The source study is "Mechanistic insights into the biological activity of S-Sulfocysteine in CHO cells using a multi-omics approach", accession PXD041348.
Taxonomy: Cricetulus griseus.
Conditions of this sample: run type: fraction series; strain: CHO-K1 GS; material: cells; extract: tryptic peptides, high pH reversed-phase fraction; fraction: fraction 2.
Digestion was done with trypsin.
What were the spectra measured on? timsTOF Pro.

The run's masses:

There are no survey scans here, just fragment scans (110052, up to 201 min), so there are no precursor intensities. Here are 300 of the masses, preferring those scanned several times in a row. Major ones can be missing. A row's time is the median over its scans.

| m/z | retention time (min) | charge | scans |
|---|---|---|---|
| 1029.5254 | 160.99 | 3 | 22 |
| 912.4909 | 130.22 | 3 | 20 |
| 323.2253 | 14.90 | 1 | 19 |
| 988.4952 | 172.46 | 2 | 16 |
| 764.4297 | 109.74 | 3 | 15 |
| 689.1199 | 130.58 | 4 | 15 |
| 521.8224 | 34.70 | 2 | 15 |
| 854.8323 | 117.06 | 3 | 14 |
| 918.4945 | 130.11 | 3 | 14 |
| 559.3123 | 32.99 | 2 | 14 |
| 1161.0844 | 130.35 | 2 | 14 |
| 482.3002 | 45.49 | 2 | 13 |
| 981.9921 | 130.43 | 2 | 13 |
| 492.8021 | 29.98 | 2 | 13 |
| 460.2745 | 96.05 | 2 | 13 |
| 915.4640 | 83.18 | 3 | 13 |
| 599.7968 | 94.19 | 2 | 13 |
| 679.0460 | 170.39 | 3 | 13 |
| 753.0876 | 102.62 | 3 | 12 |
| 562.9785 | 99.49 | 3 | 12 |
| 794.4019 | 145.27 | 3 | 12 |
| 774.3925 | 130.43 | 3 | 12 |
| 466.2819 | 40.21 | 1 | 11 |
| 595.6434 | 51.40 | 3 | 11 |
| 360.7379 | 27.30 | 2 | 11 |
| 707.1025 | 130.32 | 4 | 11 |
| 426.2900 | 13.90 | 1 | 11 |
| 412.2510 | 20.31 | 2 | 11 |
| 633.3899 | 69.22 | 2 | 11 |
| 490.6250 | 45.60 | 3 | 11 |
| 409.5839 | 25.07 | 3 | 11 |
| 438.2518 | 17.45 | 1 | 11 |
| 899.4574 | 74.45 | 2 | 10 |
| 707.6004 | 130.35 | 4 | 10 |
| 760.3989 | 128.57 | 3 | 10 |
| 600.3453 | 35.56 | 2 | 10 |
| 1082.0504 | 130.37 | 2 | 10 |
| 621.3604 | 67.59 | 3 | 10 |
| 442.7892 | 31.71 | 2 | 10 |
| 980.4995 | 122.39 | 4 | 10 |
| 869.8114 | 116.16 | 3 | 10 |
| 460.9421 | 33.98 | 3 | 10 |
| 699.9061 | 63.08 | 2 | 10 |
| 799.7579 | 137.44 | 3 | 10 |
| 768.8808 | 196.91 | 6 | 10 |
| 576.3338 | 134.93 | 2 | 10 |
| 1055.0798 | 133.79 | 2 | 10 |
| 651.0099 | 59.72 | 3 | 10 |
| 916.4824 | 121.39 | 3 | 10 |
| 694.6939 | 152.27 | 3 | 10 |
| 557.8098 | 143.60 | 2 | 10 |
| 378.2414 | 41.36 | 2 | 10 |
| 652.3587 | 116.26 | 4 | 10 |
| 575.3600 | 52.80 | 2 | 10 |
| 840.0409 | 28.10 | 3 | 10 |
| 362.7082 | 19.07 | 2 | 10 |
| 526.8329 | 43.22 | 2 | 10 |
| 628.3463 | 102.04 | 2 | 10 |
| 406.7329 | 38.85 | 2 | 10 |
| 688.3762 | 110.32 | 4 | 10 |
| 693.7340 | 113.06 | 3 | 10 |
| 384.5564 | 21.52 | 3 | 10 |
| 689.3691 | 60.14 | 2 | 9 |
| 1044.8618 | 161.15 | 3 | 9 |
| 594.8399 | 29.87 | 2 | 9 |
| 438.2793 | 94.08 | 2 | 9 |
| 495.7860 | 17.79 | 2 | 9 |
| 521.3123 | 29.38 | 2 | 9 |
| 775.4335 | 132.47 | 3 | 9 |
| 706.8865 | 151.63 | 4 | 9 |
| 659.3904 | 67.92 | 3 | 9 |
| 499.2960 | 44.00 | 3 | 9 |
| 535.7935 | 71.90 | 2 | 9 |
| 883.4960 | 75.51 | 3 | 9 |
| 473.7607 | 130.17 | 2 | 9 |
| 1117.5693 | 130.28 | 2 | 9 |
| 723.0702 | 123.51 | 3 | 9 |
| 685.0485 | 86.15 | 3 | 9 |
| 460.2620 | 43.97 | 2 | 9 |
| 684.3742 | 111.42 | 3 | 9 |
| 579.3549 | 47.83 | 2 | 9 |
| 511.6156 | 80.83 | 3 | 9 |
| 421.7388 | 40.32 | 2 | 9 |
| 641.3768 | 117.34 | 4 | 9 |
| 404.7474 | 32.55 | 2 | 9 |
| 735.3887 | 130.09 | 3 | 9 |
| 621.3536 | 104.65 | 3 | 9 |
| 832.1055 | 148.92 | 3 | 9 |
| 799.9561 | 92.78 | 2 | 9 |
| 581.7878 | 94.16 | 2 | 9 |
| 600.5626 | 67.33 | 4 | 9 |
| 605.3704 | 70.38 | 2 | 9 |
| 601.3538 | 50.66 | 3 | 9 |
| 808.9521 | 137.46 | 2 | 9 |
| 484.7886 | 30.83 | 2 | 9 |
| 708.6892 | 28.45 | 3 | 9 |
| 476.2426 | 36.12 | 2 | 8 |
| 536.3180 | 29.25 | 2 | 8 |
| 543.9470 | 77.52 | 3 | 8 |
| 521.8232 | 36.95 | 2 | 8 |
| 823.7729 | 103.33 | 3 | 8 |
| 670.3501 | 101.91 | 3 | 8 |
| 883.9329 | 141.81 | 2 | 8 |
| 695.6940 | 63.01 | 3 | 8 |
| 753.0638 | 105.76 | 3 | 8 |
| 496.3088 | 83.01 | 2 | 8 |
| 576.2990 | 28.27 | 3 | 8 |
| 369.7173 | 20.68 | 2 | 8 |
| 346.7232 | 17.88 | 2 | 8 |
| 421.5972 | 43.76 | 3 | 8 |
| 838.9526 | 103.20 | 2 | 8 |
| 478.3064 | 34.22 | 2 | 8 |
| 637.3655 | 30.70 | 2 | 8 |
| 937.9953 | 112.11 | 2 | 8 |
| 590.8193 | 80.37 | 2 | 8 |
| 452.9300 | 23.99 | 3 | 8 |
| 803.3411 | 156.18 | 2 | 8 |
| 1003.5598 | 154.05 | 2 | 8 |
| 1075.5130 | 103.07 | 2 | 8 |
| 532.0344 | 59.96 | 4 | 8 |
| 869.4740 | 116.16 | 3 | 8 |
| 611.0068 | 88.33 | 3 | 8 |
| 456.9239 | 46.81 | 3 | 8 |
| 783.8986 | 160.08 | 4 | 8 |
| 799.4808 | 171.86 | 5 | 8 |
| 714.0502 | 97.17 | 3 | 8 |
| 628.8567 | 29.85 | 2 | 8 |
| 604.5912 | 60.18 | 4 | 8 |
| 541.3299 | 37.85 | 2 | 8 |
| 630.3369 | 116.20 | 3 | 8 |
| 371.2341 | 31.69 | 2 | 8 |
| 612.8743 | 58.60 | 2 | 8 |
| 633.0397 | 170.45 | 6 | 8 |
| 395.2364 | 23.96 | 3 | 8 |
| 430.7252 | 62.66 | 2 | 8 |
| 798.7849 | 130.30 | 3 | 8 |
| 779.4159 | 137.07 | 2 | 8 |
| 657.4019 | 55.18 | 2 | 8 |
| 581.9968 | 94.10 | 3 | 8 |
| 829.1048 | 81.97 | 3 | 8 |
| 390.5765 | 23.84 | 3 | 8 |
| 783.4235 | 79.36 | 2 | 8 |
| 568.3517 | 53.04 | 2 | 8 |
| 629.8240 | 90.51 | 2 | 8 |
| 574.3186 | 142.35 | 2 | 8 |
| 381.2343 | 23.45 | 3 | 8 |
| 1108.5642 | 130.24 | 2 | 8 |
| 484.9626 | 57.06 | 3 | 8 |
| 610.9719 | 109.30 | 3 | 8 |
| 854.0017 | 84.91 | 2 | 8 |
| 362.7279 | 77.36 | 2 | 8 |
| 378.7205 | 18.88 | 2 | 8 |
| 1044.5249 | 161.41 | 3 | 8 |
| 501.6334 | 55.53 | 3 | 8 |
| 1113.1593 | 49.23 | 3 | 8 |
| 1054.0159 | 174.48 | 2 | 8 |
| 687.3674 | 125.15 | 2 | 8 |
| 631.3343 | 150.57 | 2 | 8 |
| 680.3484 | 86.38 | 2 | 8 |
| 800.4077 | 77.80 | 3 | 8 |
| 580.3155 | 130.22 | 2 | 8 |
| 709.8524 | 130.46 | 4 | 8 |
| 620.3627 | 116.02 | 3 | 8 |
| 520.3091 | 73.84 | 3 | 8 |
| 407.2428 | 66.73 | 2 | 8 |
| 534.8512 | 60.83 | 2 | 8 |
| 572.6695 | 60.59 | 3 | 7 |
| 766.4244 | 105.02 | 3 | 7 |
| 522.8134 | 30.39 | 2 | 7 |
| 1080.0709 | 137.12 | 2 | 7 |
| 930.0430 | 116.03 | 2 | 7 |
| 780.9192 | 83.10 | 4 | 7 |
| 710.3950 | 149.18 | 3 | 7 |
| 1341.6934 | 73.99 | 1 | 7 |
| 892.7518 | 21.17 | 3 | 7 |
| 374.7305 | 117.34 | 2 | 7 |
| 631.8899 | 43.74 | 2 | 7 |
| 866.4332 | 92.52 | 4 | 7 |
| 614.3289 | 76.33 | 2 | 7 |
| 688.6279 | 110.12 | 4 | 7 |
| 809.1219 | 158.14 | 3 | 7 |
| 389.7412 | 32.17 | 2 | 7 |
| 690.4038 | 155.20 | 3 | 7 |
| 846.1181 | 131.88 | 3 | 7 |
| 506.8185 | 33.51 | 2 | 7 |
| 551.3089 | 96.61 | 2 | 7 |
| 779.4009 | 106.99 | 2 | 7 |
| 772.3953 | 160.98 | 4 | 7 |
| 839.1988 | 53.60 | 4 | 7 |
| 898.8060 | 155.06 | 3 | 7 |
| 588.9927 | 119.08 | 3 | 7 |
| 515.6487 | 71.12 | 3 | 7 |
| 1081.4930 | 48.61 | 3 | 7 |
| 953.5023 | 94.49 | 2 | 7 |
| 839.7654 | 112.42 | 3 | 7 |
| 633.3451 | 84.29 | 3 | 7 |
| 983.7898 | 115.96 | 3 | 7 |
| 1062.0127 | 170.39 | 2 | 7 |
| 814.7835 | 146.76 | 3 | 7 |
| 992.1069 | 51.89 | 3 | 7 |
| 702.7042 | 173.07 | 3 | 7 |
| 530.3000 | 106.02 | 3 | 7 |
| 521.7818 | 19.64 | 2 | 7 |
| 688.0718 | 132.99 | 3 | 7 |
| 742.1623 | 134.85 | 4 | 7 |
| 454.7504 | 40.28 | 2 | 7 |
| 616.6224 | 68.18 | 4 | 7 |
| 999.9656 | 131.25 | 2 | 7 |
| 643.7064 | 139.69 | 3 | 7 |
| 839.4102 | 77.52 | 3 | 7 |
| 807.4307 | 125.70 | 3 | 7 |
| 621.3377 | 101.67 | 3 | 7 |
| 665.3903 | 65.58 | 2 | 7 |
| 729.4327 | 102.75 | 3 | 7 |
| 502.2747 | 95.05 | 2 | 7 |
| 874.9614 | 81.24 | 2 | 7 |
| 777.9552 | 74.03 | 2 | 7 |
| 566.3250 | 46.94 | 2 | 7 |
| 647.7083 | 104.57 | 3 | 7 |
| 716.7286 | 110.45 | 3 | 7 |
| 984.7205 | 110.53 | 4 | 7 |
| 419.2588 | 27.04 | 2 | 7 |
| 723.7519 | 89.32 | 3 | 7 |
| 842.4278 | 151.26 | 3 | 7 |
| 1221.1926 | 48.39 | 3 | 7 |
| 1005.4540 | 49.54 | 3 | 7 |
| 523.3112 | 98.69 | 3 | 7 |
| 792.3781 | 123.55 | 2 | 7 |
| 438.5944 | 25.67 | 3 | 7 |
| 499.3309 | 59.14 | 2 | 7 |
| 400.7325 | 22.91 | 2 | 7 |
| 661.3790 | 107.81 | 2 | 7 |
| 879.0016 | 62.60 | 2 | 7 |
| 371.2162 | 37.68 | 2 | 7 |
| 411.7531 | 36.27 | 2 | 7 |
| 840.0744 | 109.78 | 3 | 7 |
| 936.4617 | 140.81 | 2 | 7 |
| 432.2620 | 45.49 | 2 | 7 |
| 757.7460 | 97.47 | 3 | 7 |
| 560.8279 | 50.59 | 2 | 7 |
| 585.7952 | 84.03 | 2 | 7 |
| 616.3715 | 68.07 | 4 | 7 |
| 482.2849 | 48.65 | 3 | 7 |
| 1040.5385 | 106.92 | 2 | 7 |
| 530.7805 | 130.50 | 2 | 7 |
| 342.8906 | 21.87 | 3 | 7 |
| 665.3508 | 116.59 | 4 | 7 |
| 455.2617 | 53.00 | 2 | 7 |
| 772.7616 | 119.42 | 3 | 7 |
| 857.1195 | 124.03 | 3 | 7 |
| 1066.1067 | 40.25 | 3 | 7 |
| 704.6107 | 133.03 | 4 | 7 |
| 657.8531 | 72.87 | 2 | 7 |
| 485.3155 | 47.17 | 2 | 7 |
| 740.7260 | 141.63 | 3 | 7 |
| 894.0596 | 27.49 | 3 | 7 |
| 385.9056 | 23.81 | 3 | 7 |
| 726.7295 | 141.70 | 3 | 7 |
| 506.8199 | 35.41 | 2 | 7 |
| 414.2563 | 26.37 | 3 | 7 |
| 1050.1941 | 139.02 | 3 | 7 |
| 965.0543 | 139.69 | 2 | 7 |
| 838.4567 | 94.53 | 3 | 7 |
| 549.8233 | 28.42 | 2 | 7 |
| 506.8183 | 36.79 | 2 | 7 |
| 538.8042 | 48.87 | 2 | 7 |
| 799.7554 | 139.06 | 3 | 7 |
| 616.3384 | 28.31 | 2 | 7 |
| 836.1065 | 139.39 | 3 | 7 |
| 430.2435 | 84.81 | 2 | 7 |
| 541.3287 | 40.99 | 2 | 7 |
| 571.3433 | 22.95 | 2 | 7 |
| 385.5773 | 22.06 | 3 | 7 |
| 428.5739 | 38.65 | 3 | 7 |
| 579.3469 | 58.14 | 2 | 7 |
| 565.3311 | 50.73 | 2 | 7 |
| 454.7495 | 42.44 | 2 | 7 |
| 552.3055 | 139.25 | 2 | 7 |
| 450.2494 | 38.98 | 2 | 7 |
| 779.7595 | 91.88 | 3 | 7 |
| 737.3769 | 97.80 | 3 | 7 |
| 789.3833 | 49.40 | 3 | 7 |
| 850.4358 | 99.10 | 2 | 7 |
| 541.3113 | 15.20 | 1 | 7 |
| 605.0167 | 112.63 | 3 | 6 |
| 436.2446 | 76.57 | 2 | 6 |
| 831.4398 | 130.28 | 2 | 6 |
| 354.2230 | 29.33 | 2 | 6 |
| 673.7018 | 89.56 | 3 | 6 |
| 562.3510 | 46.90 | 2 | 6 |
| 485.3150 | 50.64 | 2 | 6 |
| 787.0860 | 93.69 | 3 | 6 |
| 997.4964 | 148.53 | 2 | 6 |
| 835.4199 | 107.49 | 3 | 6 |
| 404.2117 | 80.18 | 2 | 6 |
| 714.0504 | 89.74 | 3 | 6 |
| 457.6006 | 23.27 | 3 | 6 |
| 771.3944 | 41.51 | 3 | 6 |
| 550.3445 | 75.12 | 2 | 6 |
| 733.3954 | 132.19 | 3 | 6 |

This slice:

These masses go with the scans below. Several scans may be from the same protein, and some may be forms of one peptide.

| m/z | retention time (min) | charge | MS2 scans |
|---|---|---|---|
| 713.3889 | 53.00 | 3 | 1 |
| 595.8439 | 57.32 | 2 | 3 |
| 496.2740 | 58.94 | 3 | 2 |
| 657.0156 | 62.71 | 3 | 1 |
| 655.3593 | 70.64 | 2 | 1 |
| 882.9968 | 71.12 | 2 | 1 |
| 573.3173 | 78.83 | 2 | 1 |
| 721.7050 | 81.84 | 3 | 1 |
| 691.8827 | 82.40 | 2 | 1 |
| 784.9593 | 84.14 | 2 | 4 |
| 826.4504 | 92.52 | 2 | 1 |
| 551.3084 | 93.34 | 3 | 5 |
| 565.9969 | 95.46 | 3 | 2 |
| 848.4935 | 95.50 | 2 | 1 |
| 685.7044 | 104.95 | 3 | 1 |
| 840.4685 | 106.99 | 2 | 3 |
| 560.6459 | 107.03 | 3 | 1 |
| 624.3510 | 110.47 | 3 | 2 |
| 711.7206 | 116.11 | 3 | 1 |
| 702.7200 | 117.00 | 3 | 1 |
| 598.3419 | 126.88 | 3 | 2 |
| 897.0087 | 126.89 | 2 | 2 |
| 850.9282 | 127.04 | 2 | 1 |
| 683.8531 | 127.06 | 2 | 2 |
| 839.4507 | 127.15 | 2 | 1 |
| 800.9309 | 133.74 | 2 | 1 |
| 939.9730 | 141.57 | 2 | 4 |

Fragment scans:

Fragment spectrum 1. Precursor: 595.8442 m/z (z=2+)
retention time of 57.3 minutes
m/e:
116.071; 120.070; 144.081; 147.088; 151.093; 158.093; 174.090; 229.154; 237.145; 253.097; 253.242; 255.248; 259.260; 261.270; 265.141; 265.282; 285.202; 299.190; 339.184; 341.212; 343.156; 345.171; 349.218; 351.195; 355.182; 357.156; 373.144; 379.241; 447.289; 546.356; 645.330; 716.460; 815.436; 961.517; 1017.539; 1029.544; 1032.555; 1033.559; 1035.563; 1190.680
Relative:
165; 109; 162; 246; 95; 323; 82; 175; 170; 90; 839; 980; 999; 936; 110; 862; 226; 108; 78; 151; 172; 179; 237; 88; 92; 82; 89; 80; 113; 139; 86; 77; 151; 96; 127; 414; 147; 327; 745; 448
What each peak is: y6 at 645.33, y8 +AV at 815.44, b2 +(tmtpro)-AA at 447.29, b3 +V at 546.36, b5 +LG at 716.46, y1-NH3 at 158.09, precursor at 1190.68
Peptide: (tmtpro)-AAVLGENGR
Chance of being right: 90%

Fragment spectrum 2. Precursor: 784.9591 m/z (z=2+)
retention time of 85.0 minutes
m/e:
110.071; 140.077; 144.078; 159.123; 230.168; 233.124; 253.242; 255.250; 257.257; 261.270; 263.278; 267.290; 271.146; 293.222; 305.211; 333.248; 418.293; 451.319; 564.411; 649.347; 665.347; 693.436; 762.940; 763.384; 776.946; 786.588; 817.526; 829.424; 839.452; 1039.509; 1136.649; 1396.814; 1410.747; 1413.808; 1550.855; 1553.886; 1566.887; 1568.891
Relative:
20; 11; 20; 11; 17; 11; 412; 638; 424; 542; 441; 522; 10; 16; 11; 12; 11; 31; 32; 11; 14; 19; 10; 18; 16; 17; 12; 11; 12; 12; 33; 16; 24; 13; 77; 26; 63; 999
What each peak is: y1 +K(tmtpro) at 451.32, y2 +L at 564.41, y3 +E at 693.44, y7 at 1136.65, b3 +(tmtpro)-QTD at 649.35, b4 +N at 763.38
Peptide: (tmtpro)-QTDNLELK(tmtpro)
Chance of being right: 90%

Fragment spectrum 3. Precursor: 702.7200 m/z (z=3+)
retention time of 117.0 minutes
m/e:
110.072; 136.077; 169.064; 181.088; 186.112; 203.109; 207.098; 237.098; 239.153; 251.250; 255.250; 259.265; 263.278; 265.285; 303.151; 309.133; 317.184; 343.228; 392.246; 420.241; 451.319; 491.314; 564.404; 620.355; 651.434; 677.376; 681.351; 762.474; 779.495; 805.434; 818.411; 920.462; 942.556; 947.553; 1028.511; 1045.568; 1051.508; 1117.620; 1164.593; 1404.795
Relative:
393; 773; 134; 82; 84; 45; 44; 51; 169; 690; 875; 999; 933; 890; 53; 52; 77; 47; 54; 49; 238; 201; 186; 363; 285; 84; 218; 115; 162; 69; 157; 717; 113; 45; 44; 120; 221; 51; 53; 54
What each peak is: y1 +K(tmtpro) at 451.32, y2 +L at 564.40, y3 +S at 651.43, y4 +Q at 779.50, y5 +Y at 942.56, b1 +(tmtpro)-S at 392.25, b2 +V at 491.31, b3 +E at 620.36, b4 +G at 677.38, b5 +Q at 805.43, b6 +D at 920.46, b7 +M at 1051.51, b8 +L at 1164.59, y4-NH3 at 762.47, imm(Y) at 136.08
Peptide: (tmtpro)-SVEGQDMLYQSLK(tmtpro)
Chance of being right: 99%

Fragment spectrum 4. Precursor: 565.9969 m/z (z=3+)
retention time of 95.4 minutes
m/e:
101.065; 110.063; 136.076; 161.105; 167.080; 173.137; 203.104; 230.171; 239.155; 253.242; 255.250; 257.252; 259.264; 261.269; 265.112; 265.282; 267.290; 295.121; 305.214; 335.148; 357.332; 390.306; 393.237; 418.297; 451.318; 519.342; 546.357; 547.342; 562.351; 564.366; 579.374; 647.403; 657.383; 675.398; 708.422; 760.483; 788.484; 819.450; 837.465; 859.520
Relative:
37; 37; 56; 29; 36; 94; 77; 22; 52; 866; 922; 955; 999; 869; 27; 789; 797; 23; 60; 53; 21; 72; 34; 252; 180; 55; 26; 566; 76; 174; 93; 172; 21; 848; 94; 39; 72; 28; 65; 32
What each peak is: y1 +K(tmtpro) at 451.32, y2 +Q at 579.37, y3 +E at 708.42, y4 +E at 837.47, b1 +(tmtpro)-L at 418.30, b2 +E at 547.34, b3 +Q at 675.40, b4 +I at 788.48, b5 +A at 859.52, y2-NH3 at 562.35, y4-H2O at 819.45, b3-H2O at 657.38, a1 at 390.31, a2 at 519.34, a3 at 647.40, a4 at 760.48, intact tag at 305.21
Peptide: (tmtpro)-LEQIAEEQK(tmtpro)
Chance of being right: 99%

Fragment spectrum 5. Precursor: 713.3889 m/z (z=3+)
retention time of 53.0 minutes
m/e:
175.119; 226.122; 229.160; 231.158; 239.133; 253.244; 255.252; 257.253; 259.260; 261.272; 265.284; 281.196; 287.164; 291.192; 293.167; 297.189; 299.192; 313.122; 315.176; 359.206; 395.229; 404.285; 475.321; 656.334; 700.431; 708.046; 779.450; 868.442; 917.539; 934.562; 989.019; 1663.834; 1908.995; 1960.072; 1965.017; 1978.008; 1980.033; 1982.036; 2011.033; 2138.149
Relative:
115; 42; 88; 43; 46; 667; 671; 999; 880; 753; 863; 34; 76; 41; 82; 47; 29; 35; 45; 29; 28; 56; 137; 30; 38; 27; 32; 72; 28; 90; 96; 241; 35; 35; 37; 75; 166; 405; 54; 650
What each peak is: y1 +R at 175.12, y5 at 934.56, y11 at 1663.83, b1 +(tmtpro)-V at 404.29, b2 +A at 475.32, b4 +PQ at 700.43, y5-NH3 at 917.54, precursor at 2138.15
Peptide: (tmtpro)-VAPQQC(cam)SEPETK(tmtpro)R
Chance of being right: 90%

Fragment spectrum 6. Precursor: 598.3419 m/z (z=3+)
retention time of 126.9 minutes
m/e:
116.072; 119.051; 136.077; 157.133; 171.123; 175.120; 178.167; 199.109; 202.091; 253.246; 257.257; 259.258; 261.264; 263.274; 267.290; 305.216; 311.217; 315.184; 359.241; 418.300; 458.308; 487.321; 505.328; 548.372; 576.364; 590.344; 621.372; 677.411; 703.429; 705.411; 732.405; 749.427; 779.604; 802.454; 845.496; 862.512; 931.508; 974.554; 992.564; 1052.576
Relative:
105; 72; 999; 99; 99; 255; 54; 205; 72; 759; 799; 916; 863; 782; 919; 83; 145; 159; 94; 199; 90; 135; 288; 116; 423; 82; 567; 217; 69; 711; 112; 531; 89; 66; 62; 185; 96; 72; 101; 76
What each peak is: y1 +R at 175.12, y3 +AL at 359.24, y4 +V at 458.31, y5 +Y at 621.37, y6 +Q at 749.43, y7 +L at 862.51, b1 +(tmtpro)-L at 418.30, b2 +S at 505.33, b3 +A at 576.36, b4 +E at 705.41, b5 +P at 802.45, b6 +E at 931.51, y6-NH3 at 732.41, y7-NH3 at 845.50, b2-H2O at 487.32, a3 at 548.37, a4 at 677.41, imm(Y) at 136.08, intact tag at 305.22
Peptide: (tmtpro)-LSAEPELQYVALR
Chance of being right: 99%

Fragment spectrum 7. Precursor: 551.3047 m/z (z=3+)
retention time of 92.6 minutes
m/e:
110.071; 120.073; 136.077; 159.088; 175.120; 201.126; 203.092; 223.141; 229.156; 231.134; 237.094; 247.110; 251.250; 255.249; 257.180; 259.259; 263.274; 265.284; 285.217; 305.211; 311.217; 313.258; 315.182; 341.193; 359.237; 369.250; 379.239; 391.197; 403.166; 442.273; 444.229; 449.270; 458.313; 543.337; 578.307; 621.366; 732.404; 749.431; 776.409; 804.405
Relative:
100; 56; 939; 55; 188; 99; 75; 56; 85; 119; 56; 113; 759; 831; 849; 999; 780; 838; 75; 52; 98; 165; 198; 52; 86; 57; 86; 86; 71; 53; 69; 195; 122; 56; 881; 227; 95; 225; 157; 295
What each peak is: y1 +R at 175.12, y3 +AL at 359.24, y4 +V at 458.31, y5 +Y at 621.37, y6 +Q at 749.43, b2 +(tmtpro)-SG at 449.27, b3 +E at 578.31, b5 +PE at 804.41, y6-NH3 at 732.40, a5 at 776.41, internal-VQY at 391.20, imm(Y) at 136.08
Peptide: (tmtpro)-SGEPEVQYVALR
Chance of being right: 99%

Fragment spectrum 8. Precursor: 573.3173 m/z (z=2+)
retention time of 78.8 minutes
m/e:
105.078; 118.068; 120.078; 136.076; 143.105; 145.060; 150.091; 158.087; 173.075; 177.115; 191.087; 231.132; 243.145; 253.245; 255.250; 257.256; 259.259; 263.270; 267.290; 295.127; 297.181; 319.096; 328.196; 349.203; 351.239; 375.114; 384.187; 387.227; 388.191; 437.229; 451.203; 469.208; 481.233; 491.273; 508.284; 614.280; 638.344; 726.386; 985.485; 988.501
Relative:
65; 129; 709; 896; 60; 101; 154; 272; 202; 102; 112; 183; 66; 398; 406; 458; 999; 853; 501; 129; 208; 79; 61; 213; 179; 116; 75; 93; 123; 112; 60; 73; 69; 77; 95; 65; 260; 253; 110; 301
What each peak is: y4 at 508.28, y6 +FA at 726.39, b3 +(tmtpro)-DFA at 638.34, y3-NH3 at 328.20, imm(F) at 120.08, imm(Y) at 136.08
Peptide: (tmtpro)-DFAYVAR
Chance of being right: 85%

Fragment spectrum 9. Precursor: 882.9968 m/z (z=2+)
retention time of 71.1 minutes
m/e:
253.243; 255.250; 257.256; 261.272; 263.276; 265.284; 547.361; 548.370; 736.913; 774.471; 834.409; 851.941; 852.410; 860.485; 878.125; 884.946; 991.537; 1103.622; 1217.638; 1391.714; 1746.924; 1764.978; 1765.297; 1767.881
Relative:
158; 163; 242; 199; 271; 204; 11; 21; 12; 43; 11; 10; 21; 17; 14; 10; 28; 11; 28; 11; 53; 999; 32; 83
What each peak is: y2 +PK(tmtpro) at 548.37, y4 +PE at 774.47, y7 +SLE at 1103.62, b6 at 991.54, b8 +PE at 1217.64
Peptide: (tmtpro)-TQQSLEPEPK(tmtpro)
Chance of being right: 90%

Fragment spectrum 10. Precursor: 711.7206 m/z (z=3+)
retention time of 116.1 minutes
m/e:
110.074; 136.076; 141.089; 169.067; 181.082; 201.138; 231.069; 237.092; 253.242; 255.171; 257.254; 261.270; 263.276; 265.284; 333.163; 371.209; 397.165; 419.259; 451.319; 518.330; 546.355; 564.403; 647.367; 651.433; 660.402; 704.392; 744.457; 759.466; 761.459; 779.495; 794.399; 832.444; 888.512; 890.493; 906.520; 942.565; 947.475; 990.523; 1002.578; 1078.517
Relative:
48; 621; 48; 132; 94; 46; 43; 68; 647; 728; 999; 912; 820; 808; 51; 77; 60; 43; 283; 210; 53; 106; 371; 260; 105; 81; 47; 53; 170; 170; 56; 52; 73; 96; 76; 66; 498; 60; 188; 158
What each peak is: y1 +K(tmtpro) at 451.32, y2 +L at 564.40, y3 +S at 651.43, y4 +Q at 779.50, y5 +Y at 942.57, b1 +(tmtpro)-N at 419.26, b2 +V at 518.33, b3 +E at 647.37, b4 +G at 704.39, b5 +Q at 832.44, b6 +D at 947.48, b7 +M at 1078.52, imm(Y) at 136.08
Peptide: (tmtpro)-NVEGQDMLYQSLK(tmtpro)
Chance of being right: 99%
Further peaks fit a co-eluting peptide: (tmtpro)-LQNVEQLPPDEIK(tmtpro) (3+, m/z 711.08): b2 at 546.36, b3 at 660.40, b4 at 759.47, b5 at 888.51, y6 at 1002.58

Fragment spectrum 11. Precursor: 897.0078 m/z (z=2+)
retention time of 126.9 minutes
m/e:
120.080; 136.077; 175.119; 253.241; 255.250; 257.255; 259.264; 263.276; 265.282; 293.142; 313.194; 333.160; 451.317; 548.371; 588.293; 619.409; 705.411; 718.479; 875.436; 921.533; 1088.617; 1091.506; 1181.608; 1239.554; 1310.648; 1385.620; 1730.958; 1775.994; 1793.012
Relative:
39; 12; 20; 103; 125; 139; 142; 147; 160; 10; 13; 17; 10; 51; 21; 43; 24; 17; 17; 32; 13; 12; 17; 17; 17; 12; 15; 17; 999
What each peak is: y1 +R at 175.12, y9 at 1088.62, b4 at 705.41, a3 at 548.37, precursor at 1793.01, imm(Y) at 136.08
Peptide: (tmtpro)-LSAEPELQYVALR
Chance of being right: 60%

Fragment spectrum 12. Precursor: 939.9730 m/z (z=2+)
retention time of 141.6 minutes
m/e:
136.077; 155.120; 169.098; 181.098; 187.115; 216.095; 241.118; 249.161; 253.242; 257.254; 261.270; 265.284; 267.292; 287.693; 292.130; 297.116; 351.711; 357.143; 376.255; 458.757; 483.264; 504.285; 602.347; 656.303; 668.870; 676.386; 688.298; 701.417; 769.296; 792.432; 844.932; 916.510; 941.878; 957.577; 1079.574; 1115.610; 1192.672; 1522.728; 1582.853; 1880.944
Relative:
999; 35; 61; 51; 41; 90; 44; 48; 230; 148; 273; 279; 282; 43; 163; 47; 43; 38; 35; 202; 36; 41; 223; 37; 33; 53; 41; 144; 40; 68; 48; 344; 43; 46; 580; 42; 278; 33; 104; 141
What each peak is: b1 +(tmtpro)-A at 376.26, b3 +PE at 602.35, b4 +V at 701.42, b6 +SQ at 916.51, b7 +Y at 1079.57, b8 +I at 1192.67, b11 +YQV at 1582.85, internal-QY at 292.13, internal-IYQV at 504.29, imm(Y) at 136.08
Peptide: (tmtpro)-APEVSQYIYQVYD
Chance of being right: 99%

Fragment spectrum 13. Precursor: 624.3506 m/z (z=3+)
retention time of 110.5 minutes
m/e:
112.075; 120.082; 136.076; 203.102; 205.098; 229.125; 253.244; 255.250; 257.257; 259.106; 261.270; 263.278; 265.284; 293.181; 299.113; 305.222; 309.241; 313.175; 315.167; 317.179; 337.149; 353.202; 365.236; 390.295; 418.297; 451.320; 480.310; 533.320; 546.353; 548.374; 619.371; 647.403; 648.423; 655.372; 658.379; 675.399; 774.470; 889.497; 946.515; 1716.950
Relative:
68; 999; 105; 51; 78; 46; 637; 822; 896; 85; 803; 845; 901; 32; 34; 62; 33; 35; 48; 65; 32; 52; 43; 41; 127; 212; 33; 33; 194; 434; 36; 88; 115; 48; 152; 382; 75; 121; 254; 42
What each peak is: y1 +K(tmtpro) at 451.32, y2 +P at 548.37, b1 +(tmtpro)-L at 418.30, b2 +Q at 546.35, b3 +E at 675.40, b4 +V at 774.47, b5 +D at 889.50, b6 +G at 946.52, b3-NH3 at 658.38, a3 at 647.40, imm(F) at 120.08
Peptide: (tmtpro)-LQEVDGFETPK(tmtpro)
Chance of being right: 99%

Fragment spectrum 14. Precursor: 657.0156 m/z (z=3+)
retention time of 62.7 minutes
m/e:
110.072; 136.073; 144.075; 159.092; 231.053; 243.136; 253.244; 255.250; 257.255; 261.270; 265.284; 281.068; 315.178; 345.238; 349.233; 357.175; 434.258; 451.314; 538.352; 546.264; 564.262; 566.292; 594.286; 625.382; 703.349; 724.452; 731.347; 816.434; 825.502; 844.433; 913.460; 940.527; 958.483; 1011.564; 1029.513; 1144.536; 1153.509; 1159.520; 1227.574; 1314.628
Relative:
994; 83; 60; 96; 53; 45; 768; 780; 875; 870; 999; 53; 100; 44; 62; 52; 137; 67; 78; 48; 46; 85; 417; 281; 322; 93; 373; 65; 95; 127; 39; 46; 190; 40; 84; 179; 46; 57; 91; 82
What each peak is: y1 +K(tmtpro) at 451.31, y2 +S at 538.35, y3 +S at 625.38, y4 +V at 724.45, y5 +T at 825.50, y6 +D at 940.53, y7 +A at 1011.56, b1 +(tmtpro)-E at 434.26, b2 +C(cam) at 594.29, b3 +H at 731.35, b4 +L at 844.43, b5 +N at 958.48, b6 +A at 1029.51, b7 +D at 1144.54, b3-H2O++ at 357.18, b7-NH3++ at 564.26, b8-H2O at 1227.57, a2 at 566.29, a3 at 703.35, a4 at 816.43, imm(H) at 110.07
Peptide: (tmtpro)-EC(cam)HLNADTVSSK(tmtpro)
Chance of being right: 99%

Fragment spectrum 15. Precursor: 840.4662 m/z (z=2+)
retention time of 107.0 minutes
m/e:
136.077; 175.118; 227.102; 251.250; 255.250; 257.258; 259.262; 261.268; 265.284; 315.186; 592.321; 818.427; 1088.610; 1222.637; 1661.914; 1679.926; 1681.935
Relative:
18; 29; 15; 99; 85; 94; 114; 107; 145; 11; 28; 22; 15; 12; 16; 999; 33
Relative to scan 6, the neutral mass is about 113.09 Da lighter. Recurring here: scan 6's y1. Moved by the same mass: scan 6's b4 to 592.32 (b3 here), b6 to 818.43 (b5 here).
What each peak is: y1 +R at 175.12, y9 at 1088.61, b3 +(tmtpro)-SAE at 592.32, b5 +PE at 818.43, b8 +LQY at 1222.64, precursor at 1679.93, imm(Y) at 136.08
Peptide: (tmtpro)-SAEPELQYVALR
Chance of being right: 90%

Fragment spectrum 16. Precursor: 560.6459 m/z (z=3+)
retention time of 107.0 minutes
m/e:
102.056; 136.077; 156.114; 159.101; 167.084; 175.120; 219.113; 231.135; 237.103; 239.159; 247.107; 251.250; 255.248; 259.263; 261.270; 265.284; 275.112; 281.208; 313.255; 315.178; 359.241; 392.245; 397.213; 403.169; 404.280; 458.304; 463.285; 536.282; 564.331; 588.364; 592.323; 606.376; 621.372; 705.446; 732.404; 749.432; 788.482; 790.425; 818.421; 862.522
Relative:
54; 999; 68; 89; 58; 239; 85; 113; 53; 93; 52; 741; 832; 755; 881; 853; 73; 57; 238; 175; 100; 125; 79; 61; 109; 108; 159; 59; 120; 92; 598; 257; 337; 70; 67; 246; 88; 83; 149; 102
Same neutral mass as scan 15, in a different charge state and at about the same time. The peaks in common include that scan's b3, b5 and y1.
What each peak is: y1 +R at 175.12, y3 +AL at 359.24, y4 +V at 458.30, y5 +Y at 621.37, y6 +Q at 749.43, y7 +L at 862.52, b1 +(tmtpro)-S at 392.25, b2 +A at 463.29, b3 +E at 592.32, b5 +PE at 818.42, y6-NH3 at 732.40, a3 at 564.33, a5 at 790.43, imm(E) at 102.06, imm(Y) at 136.08
Peptide: (tmtpro)-SAEPELQYVALR
Chance of being right: 99%

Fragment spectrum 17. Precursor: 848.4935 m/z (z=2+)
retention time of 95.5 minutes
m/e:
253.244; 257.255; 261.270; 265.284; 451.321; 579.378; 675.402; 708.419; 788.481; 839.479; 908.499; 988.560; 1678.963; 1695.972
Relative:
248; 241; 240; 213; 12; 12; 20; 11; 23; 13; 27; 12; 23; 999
Same neutral mass as scan 4, in a different charge state and at about the same time. Recurring here: that scan's b3, b4, y1, y2 and y3.
What each peak is: y1 +K(tmtpro) at 451.32, y2 +Q at 579.38, y3 +E at 708.42, y5 +AE at 908.50, b3 +(tmtpro)-LEQ at 675.40, b4 +I at 788.48, b6 +AE at 988.56, precursor-H2O++ at 839.48, precursor at 1695.97
Peptide: (tmtpro)-LEQIAEEQK(tmtpro)
Chance of being right: 90%

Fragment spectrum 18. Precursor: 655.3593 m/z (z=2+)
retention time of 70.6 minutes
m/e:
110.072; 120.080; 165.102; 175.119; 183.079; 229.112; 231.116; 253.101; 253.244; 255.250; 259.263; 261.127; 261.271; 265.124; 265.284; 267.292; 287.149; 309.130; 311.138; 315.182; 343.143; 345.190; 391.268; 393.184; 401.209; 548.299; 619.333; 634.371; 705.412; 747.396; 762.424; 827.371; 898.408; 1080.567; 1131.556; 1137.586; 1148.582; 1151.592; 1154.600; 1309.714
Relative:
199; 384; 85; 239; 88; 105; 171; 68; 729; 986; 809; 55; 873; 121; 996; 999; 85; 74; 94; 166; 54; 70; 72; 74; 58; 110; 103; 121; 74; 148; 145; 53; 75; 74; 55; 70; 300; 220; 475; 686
What each peak is: y1 +R at 175.12, y6 at 762.42, b2 +(tmtpro)-NE at 548.30, b3 +A at 619.33, b4 +Q at 747.40, precursor at 1309.71, imm(F) at 120.08
Peptide: (tmtpro)-NEAQFQIR
Chance of being right: 65%

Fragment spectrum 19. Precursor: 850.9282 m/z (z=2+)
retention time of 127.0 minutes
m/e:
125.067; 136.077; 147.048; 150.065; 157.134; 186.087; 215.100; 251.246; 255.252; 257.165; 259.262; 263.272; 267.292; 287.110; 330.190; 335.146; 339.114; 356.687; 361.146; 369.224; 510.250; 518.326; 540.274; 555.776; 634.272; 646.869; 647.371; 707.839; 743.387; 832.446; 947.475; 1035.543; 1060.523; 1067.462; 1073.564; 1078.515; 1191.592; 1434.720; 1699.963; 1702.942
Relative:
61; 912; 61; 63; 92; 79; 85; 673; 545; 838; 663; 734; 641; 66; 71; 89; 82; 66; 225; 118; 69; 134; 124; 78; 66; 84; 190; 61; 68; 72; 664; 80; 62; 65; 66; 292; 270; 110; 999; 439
Relative to scan 10, the neutral mass is about 432.30 Da lighter. Shared peaks include scan 10's b2, b3, b5, b6 and b7.
What each peak is: y4 at 510.25, b2 +(tmtpro)-NV at 518.33, b3 +E at 647.37, b5 +GQ at 832.45, b6 +D at 947.48, b7 +M at 1078.52, b8 +L at 1191.59, imm(Y) at 136.08
Peptide: (tmtpro)-NVEGQDMLYQSL
Chance of being right: 99%

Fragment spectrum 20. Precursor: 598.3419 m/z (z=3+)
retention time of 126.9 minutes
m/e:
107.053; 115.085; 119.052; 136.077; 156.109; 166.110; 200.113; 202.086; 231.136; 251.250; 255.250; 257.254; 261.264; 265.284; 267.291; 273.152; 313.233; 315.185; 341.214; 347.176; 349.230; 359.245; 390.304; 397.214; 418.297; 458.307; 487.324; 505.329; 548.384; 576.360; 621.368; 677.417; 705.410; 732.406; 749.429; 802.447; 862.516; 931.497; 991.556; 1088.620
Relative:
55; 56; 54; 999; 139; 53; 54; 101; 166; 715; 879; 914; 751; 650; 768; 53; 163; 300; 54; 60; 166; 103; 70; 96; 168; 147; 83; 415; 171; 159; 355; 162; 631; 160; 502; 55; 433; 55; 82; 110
The same precursor as scan 6 and at about the same time. Shared peaks include scan 6's b4, b5, b6, y3, y4, y5, y6 and y7.
What each peak is: y3 +ALR at 359.25, y4 +V at 458.31, y5 +Y at 621.37, y6 +Q at 749.43, y7 +L at 862.52, y8 +E at 991.56, y9 +P at 1088.62, b1 +(tmtpro)-L at 418.30, b2 +S at 505.33, b3 +A at 576.36, b4 +E at 705.41, b5 +P at 802.45, b6 +E at 931.50, y6-NH3 at 732.41, b2-H2O at 487.32, a1 at 390.30, a4 at 677.42, imm(Y) at 136.08
Peptide: (tmtpro)-LSAEPELQYVALR
Chance of being right: 99%

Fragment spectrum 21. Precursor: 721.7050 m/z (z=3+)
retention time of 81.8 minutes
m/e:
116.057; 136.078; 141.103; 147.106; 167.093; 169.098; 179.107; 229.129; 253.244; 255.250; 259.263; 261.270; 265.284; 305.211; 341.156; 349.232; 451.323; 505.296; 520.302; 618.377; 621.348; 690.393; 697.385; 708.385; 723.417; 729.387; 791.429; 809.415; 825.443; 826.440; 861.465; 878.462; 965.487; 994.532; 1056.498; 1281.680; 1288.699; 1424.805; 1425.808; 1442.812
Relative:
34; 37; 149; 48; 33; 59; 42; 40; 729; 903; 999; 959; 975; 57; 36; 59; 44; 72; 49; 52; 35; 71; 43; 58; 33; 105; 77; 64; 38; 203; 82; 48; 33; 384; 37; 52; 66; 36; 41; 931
What each peak is: y7 at 729.39, y8 +P at 826.44, y10 +PA at 994.53, b2 +(tmtpro)-SQ at 520.30, b3 +T at 621.35, b4 +S at 708.39, b7 +TSC(cam) at 1056.50, y2-NH3 at 229.13, y8-NH3 at 809.42, b5-H2O at 791.43, b6-H2O at 878.46, intact tag at 305.21
Peptide: (tmtpro)-SQTSTSC(cam)LPAPPAESVAR
Chance of being right: 90%
Further peaks fit a co-eluting peptide: (tmtpro)-AEIQDMK(tmtpro) (2+, m/z 721.91): b2 at 505.30, b3 at 618.38, y3 at 697.39, y4 at 825.44, b5 at 861.47

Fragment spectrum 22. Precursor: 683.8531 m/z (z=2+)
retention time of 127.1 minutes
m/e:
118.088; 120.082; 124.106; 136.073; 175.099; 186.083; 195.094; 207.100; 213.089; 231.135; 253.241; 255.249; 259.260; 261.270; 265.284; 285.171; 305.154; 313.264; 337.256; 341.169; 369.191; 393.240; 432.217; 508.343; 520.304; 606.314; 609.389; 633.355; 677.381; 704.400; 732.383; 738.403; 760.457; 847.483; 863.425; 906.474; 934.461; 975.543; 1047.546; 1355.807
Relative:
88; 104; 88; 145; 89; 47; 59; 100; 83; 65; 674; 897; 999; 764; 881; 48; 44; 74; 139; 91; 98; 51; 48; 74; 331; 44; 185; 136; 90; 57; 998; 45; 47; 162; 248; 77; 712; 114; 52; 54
What each peak is: y1 +V at 118.09, b2 +(tmtpro)-SQ at 520.30, b4 +PD at 732.38, b5 +M at 863.43, b6 +A at 934.46, b7 +I at 1047.55
Peptide: (tmtpro)-SQPDMAIMAV
Chance of being right: 99%

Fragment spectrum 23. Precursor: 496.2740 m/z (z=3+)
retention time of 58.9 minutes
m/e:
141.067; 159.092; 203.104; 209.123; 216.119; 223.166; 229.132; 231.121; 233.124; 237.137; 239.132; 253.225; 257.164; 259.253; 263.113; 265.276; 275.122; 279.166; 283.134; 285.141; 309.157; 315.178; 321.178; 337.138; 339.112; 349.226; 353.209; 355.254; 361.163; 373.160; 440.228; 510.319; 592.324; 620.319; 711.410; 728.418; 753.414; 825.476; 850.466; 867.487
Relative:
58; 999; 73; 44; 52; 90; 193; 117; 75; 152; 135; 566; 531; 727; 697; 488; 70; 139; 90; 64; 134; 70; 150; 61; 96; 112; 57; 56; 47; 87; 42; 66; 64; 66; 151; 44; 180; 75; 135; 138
What each peak is: y7 at 867.49, b3 +(tmtpro)-EGE at 620.32, y4-NH3 at 510.32, y6-NH3 at 753.41, y7-NH3 at 850.47, a3 at 592.32, internal-PGWV at 440.23, imm(W) at 159.09
Peptide: (tmtpro)-EGEPGWVRPR
Chance of being right: 60%

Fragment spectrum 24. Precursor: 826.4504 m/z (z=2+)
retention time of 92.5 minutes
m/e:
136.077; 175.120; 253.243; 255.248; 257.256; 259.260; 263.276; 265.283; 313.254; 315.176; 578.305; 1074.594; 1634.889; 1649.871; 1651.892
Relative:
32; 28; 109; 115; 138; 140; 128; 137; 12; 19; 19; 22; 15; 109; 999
What each peak is: y1 +R at 175.12, y9 at 1074.59, b3 +(tmtpro)-SGE at 578.31, precursor at 1651.89, imm(Y) at 136.08
Peptide: (tmtpro)-SGEPEVQYVALR
Chance of being right: 60%

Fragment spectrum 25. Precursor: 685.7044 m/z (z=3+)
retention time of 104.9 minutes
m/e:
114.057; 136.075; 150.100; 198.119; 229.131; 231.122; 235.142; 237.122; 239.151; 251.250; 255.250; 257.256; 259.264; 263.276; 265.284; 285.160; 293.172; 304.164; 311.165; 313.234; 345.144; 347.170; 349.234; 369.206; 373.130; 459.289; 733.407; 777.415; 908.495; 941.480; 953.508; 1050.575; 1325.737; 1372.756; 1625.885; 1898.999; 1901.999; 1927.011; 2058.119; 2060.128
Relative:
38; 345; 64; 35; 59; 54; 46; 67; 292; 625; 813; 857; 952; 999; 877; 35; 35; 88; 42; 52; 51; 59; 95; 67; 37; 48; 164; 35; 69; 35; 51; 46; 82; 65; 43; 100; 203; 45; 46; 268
What each peak is: -
Peptide: no confident match

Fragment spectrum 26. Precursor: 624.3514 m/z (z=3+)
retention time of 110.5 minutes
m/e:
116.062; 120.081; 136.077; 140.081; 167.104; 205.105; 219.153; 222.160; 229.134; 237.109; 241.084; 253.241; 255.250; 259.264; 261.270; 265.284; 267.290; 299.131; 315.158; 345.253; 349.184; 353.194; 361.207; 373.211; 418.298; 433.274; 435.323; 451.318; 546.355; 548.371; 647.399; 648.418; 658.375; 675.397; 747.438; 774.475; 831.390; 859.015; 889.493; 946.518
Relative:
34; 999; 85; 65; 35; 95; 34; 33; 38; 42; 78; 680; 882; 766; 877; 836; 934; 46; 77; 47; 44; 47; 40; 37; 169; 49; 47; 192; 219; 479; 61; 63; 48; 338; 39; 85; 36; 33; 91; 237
Same precursor as scan 13 and at about the same time. Shared peaks include that scan's b1, b2, b3, b5, b6, y1 and y2.
What each peak is: y1 +K(tmtpro) at 451.32, y2 +P at 548.37, b1 +(tmtpro)-L at 418.30, b2 +Q at 546.36, b3 +E at 675.40, b5 +VD at 889.49, b6 +G at 946.52, b3-NH3 at 658.38, a3 at 647.40, imm(F) at 120.08
Peptide: (tmtpro)-LQEVDGFETPK(tmtpro)
Chance of being right: 99%

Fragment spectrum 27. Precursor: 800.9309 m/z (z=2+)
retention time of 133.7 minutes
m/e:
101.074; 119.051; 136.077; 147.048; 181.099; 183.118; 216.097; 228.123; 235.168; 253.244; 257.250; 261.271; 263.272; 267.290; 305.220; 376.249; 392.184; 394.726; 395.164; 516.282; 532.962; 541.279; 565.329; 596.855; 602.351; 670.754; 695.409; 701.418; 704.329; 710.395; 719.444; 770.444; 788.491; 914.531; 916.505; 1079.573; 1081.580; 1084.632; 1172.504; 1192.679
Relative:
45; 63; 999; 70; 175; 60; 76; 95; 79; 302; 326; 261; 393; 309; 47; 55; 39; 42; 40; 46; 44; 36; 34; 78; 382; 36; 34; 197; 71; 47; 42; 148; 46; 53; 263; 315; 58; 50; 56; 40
Against scan 12, this peptide measures about 278.08 Da lighter. Shared peaks include that scan's b1, b3, b4, b6 and b7.
What each peak is: b1 +(tmtpro)-A at 376.25, b3 +PE at 602.35, b4 +V at 701.42, b6 +SQ at 916.51, b7 +Y at 1079.57, y3-NH3 at 392.18, b5-H2O at 770.44, internal-SQ at 216.10, internal-PEVSQY at 704.33, imm(Y) at 136.08
Peptide: (tmtpro)-APEVSQYIYQV
Chance of being right: 98%

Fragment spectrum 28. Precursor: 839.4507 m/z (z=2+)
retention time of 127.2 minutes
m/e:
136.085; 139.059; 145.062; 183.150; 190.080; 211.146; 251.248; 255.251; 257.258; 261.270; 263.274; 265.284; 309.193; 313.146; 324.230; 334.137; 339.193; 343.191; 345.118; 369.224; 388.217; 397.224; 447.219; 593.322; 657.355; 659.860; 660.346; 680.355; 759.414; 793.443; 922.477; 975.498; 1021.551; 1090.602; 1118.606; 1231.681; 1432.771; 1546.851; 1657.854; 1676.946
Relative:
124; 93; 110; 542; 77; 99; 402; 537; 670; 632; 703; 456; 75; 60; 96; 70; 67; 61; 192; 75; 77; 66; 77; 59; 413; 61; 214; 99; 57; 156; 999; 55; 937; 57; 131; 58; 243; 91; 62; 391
What each peak is: y2 +GN at 190.08, y4 +SG at 334.14, y5 +I at 447.22, y7 +PI at 657.36, b4 at 593.32, b5 +S at 680.36, b6 +L at 793.44, b7 +E at 922.48, b8 +V at 1021.55, b9 +P at 1118.61, b10 +I at 1231.68, a9 at 1090.60, internal-PII at 324.23
Peptide: (tmtpro)-GGSSSLEVPIISGGN
Chance of being right: 99%

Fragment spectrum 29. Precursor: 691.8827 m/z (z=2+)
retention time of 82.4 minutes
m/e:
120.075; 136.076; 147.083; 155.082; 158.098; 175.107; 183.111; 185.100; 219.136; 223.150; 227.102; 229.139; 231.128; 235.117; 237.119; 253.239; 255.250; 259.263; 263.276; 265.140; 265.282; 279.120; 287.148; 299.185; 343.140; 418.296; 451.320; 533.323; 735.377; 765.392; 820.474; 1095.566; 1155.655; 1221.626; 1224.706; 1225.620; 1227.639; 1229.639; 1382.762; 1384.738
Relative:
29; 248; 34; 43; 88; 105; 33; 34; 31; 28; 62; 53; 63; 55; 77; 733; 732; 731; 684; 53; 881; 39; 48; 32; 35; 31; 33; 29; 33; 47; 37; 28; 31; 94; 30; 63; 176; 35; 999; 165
What each peak is: b1 +(tmtpro)-L at 418.30, b8 at 1095.57, precursor at 1382.76, imm(Y) at 136.08
Peptide: (tmtpro)-LYGSSGPELR
Chance of being right: 60%

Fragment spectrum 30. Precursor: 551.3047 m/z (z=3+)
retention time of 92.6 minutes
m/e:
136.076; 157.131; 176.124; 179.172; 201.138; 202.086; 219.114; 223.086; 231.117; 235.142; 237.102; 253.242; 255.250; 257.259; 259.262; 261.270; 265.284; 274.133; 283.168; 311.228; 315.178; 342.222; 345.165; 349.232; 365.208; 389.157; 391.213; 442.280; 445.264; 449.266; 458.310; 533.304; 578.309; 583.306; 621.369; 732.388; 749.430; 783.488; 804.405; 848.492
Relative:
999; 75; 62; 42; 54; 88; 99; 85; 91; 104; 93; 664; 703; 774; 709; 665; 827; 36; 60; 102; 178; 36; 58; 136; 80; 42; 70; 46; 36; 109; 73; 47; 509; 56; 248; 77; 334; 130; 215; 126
The same precursor as scan 7 and at about the same time. The peaks in common include that scan's b2, b3, b5, y4, y5 and y6.
What each peak is: y4 at 458.31, y5 +Y at 621.37, y6 +Q at 749.43, y7 +V at 848.49, b2 +(tmtpro)-SG at 449.27, b3 +E at 578.31, b5 +PE at 804.41, imm(Y) at 136.08
Peptide: (tmtpro)-SGEPEVQYVALR
Chance of being right: 99%

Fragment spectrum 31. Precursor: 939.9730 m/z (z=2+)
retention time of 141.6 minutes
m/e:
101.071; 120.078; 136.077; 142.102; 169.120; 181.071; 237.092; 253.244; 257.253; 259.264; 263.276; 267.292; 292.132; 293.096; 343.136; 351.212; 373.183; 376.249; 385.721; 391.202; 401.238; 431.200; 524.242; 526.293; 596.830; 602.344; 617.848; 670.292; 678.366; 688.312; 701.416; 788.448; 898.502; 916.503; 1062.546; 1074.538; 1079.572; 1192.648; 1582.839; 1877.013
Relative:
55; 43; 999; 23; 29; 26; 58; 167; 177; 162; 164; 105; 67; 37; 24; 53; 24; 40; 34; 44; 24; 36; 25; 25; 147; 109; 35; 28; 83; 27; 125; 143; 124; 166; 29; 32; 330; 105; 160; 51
The same precursor as scan 12 and at about the same time. The peaks in common include that scan's b1, b3, b4, b6, b7, b8 and b11.
What each peak is: y4 at 524.24, b1 +(tmtpro)-A at 376.25, b3 +PE at 602.34, b4 +V at 701.42, b5 +S at 788.45, b6 +Q at 916.50, b7 +Y at 1079.57, b8 +I at 1192.65, b11 +YQV at 1582.84, b6-H2O at 898.50, b7-NH3 at 1062.55, imm(Q) at 101.07, imm(Y) at 136.08
Peptide: (tmtpro)-APEVSQYIYQVYD
Chance of being right: 99%

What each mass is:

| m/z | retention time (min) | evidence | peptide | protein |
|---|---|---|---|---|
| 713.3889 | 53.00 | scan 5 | (tmtpro)-VAPQQC(cam)SEPETK(tmtpro)R | Rabl6 |
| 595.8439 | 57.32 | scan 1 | (tmtpro)-AAVLGENGR | Raly |
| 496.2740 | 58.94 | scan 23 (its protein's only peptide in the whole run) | (tmtpro)-EGEPGWVRPR (uncertain) | B3GAT3, if the peptide is right (rests on one peptide) |
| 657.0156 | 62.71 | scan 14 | (tmtpro)-EC(cam)HLNADTVSSK(tmtpro) | Ap2b1 |
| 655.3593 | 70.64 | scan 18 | (tmtpro)-NEAQFQIR (uncertain) | a variant or close relative of Ap2b1, if the peptide is right |
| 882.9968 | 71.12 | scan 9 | (tmtpro)-TQQSLEPEPK(tmtpro) | Fhod1 |
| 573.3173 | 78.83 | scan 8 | (tmtpro)-DFAYVAR | Apbb1 |
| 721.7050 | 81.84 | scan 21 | (tmtpro)-SQTSTSC(cam)LPAPPAESVAR | Apbb1 |
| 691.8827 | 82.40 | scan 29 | (tmtpro)-LYGSSGPELR (uncertain) | Fhod1, if the peptide is right |
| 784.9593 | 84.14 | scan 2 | (tmtpro)-QTDNLELK(tmtpro) | Ap2b1 |
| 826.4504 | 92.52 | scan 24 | (tmtpro)-SGEPEVQYVALR (uncertain) | Ap2b1, if the peptide is right |
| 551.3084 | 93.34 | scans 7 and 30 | (tmtpro)-SGEPEVQYVALR | Ap2b1 |
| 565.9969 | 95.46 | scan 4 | (tmtpro)-LEQIAEEQK(tmtpro) | Raly |
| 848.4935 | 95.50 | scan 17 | (tmtpro)-LEQIAEEQK(tmtpro) | Raly |
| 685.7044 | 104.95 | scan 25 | not assigned | - |
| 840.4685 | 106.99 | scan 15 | (tmtpro)-SAEPELQYVALR | a variant or close relative of Ap2b1 |
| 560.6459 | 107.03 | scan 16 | (tmtpro)-SAEPELQYVALR | a variant or close relative of Ap2b1 |
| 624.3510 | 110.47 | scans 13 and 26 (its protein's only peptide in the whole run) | (tmtpro)-LQEVDGFETPK(tmtpro) | Mettl5 (rests on one peptide) |
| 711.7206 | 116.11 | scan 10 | (tmtpro)-NVEGQDMLYQSLK(tmtpro) | Ap2b1 |
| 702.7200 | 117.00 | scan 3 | (tmtpro)-SVEGQDMLYQSLK(tmtpro) | a variant or close relative of Ap2b1 |
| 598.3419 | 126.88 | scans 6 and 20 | (tmtpro)-LSAEPELQYVALR | a variant or close relative of Ap2b1 |
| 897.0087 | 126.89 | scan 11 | (tmtpro)-LSAEPELQYVALR (uncertain) | a variant or close relative of Ap2b1, if the peptide is right |
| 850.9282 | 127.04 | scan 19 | (tmtpro)-NVEGQDMLYQSL | Ap2b1 |
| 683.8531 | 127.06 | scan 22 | (tmtpro)-SQPDMAIMAV | Ap2b1 |
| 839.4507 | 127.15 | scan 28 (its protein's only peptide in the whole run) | (tmtpro)-GGSSSLEVPIISGGN | Arhgap22 (rests on one peptide) |
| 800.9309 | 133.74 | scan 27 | (tmtpro)-APEVSQYIYQV | Ap2b1 |
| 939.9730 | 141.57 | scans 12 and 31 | (tmtpro)-APEVSQYIYQVYD | Ap2b1 |

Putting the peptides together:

- Scans 1, 4 and 17: 2 peptides of HnRNP-associated with lethal yellow (Raly, A0A061HXV6). These scans cover residues 70-78 and 192-200 of its 302 residues.
- Scans 2, 3, 6, 7, 10, 12, 14, 15, 16, 19, 20, 22, 27, 30 and 31: 11 peptides of AP complex subunit beta (Ap2b1, A0A061HW92) or of its close relatives. Scans 11, 18 and 24 may belong here too.
- Scans 8 and 21: 2 peptides of Amyloid beta precursor protein binding family B member 1 (Apbb1, A0A8C2MXM0). These scans cover residues 464-470 and 666-683 of its 710 residues.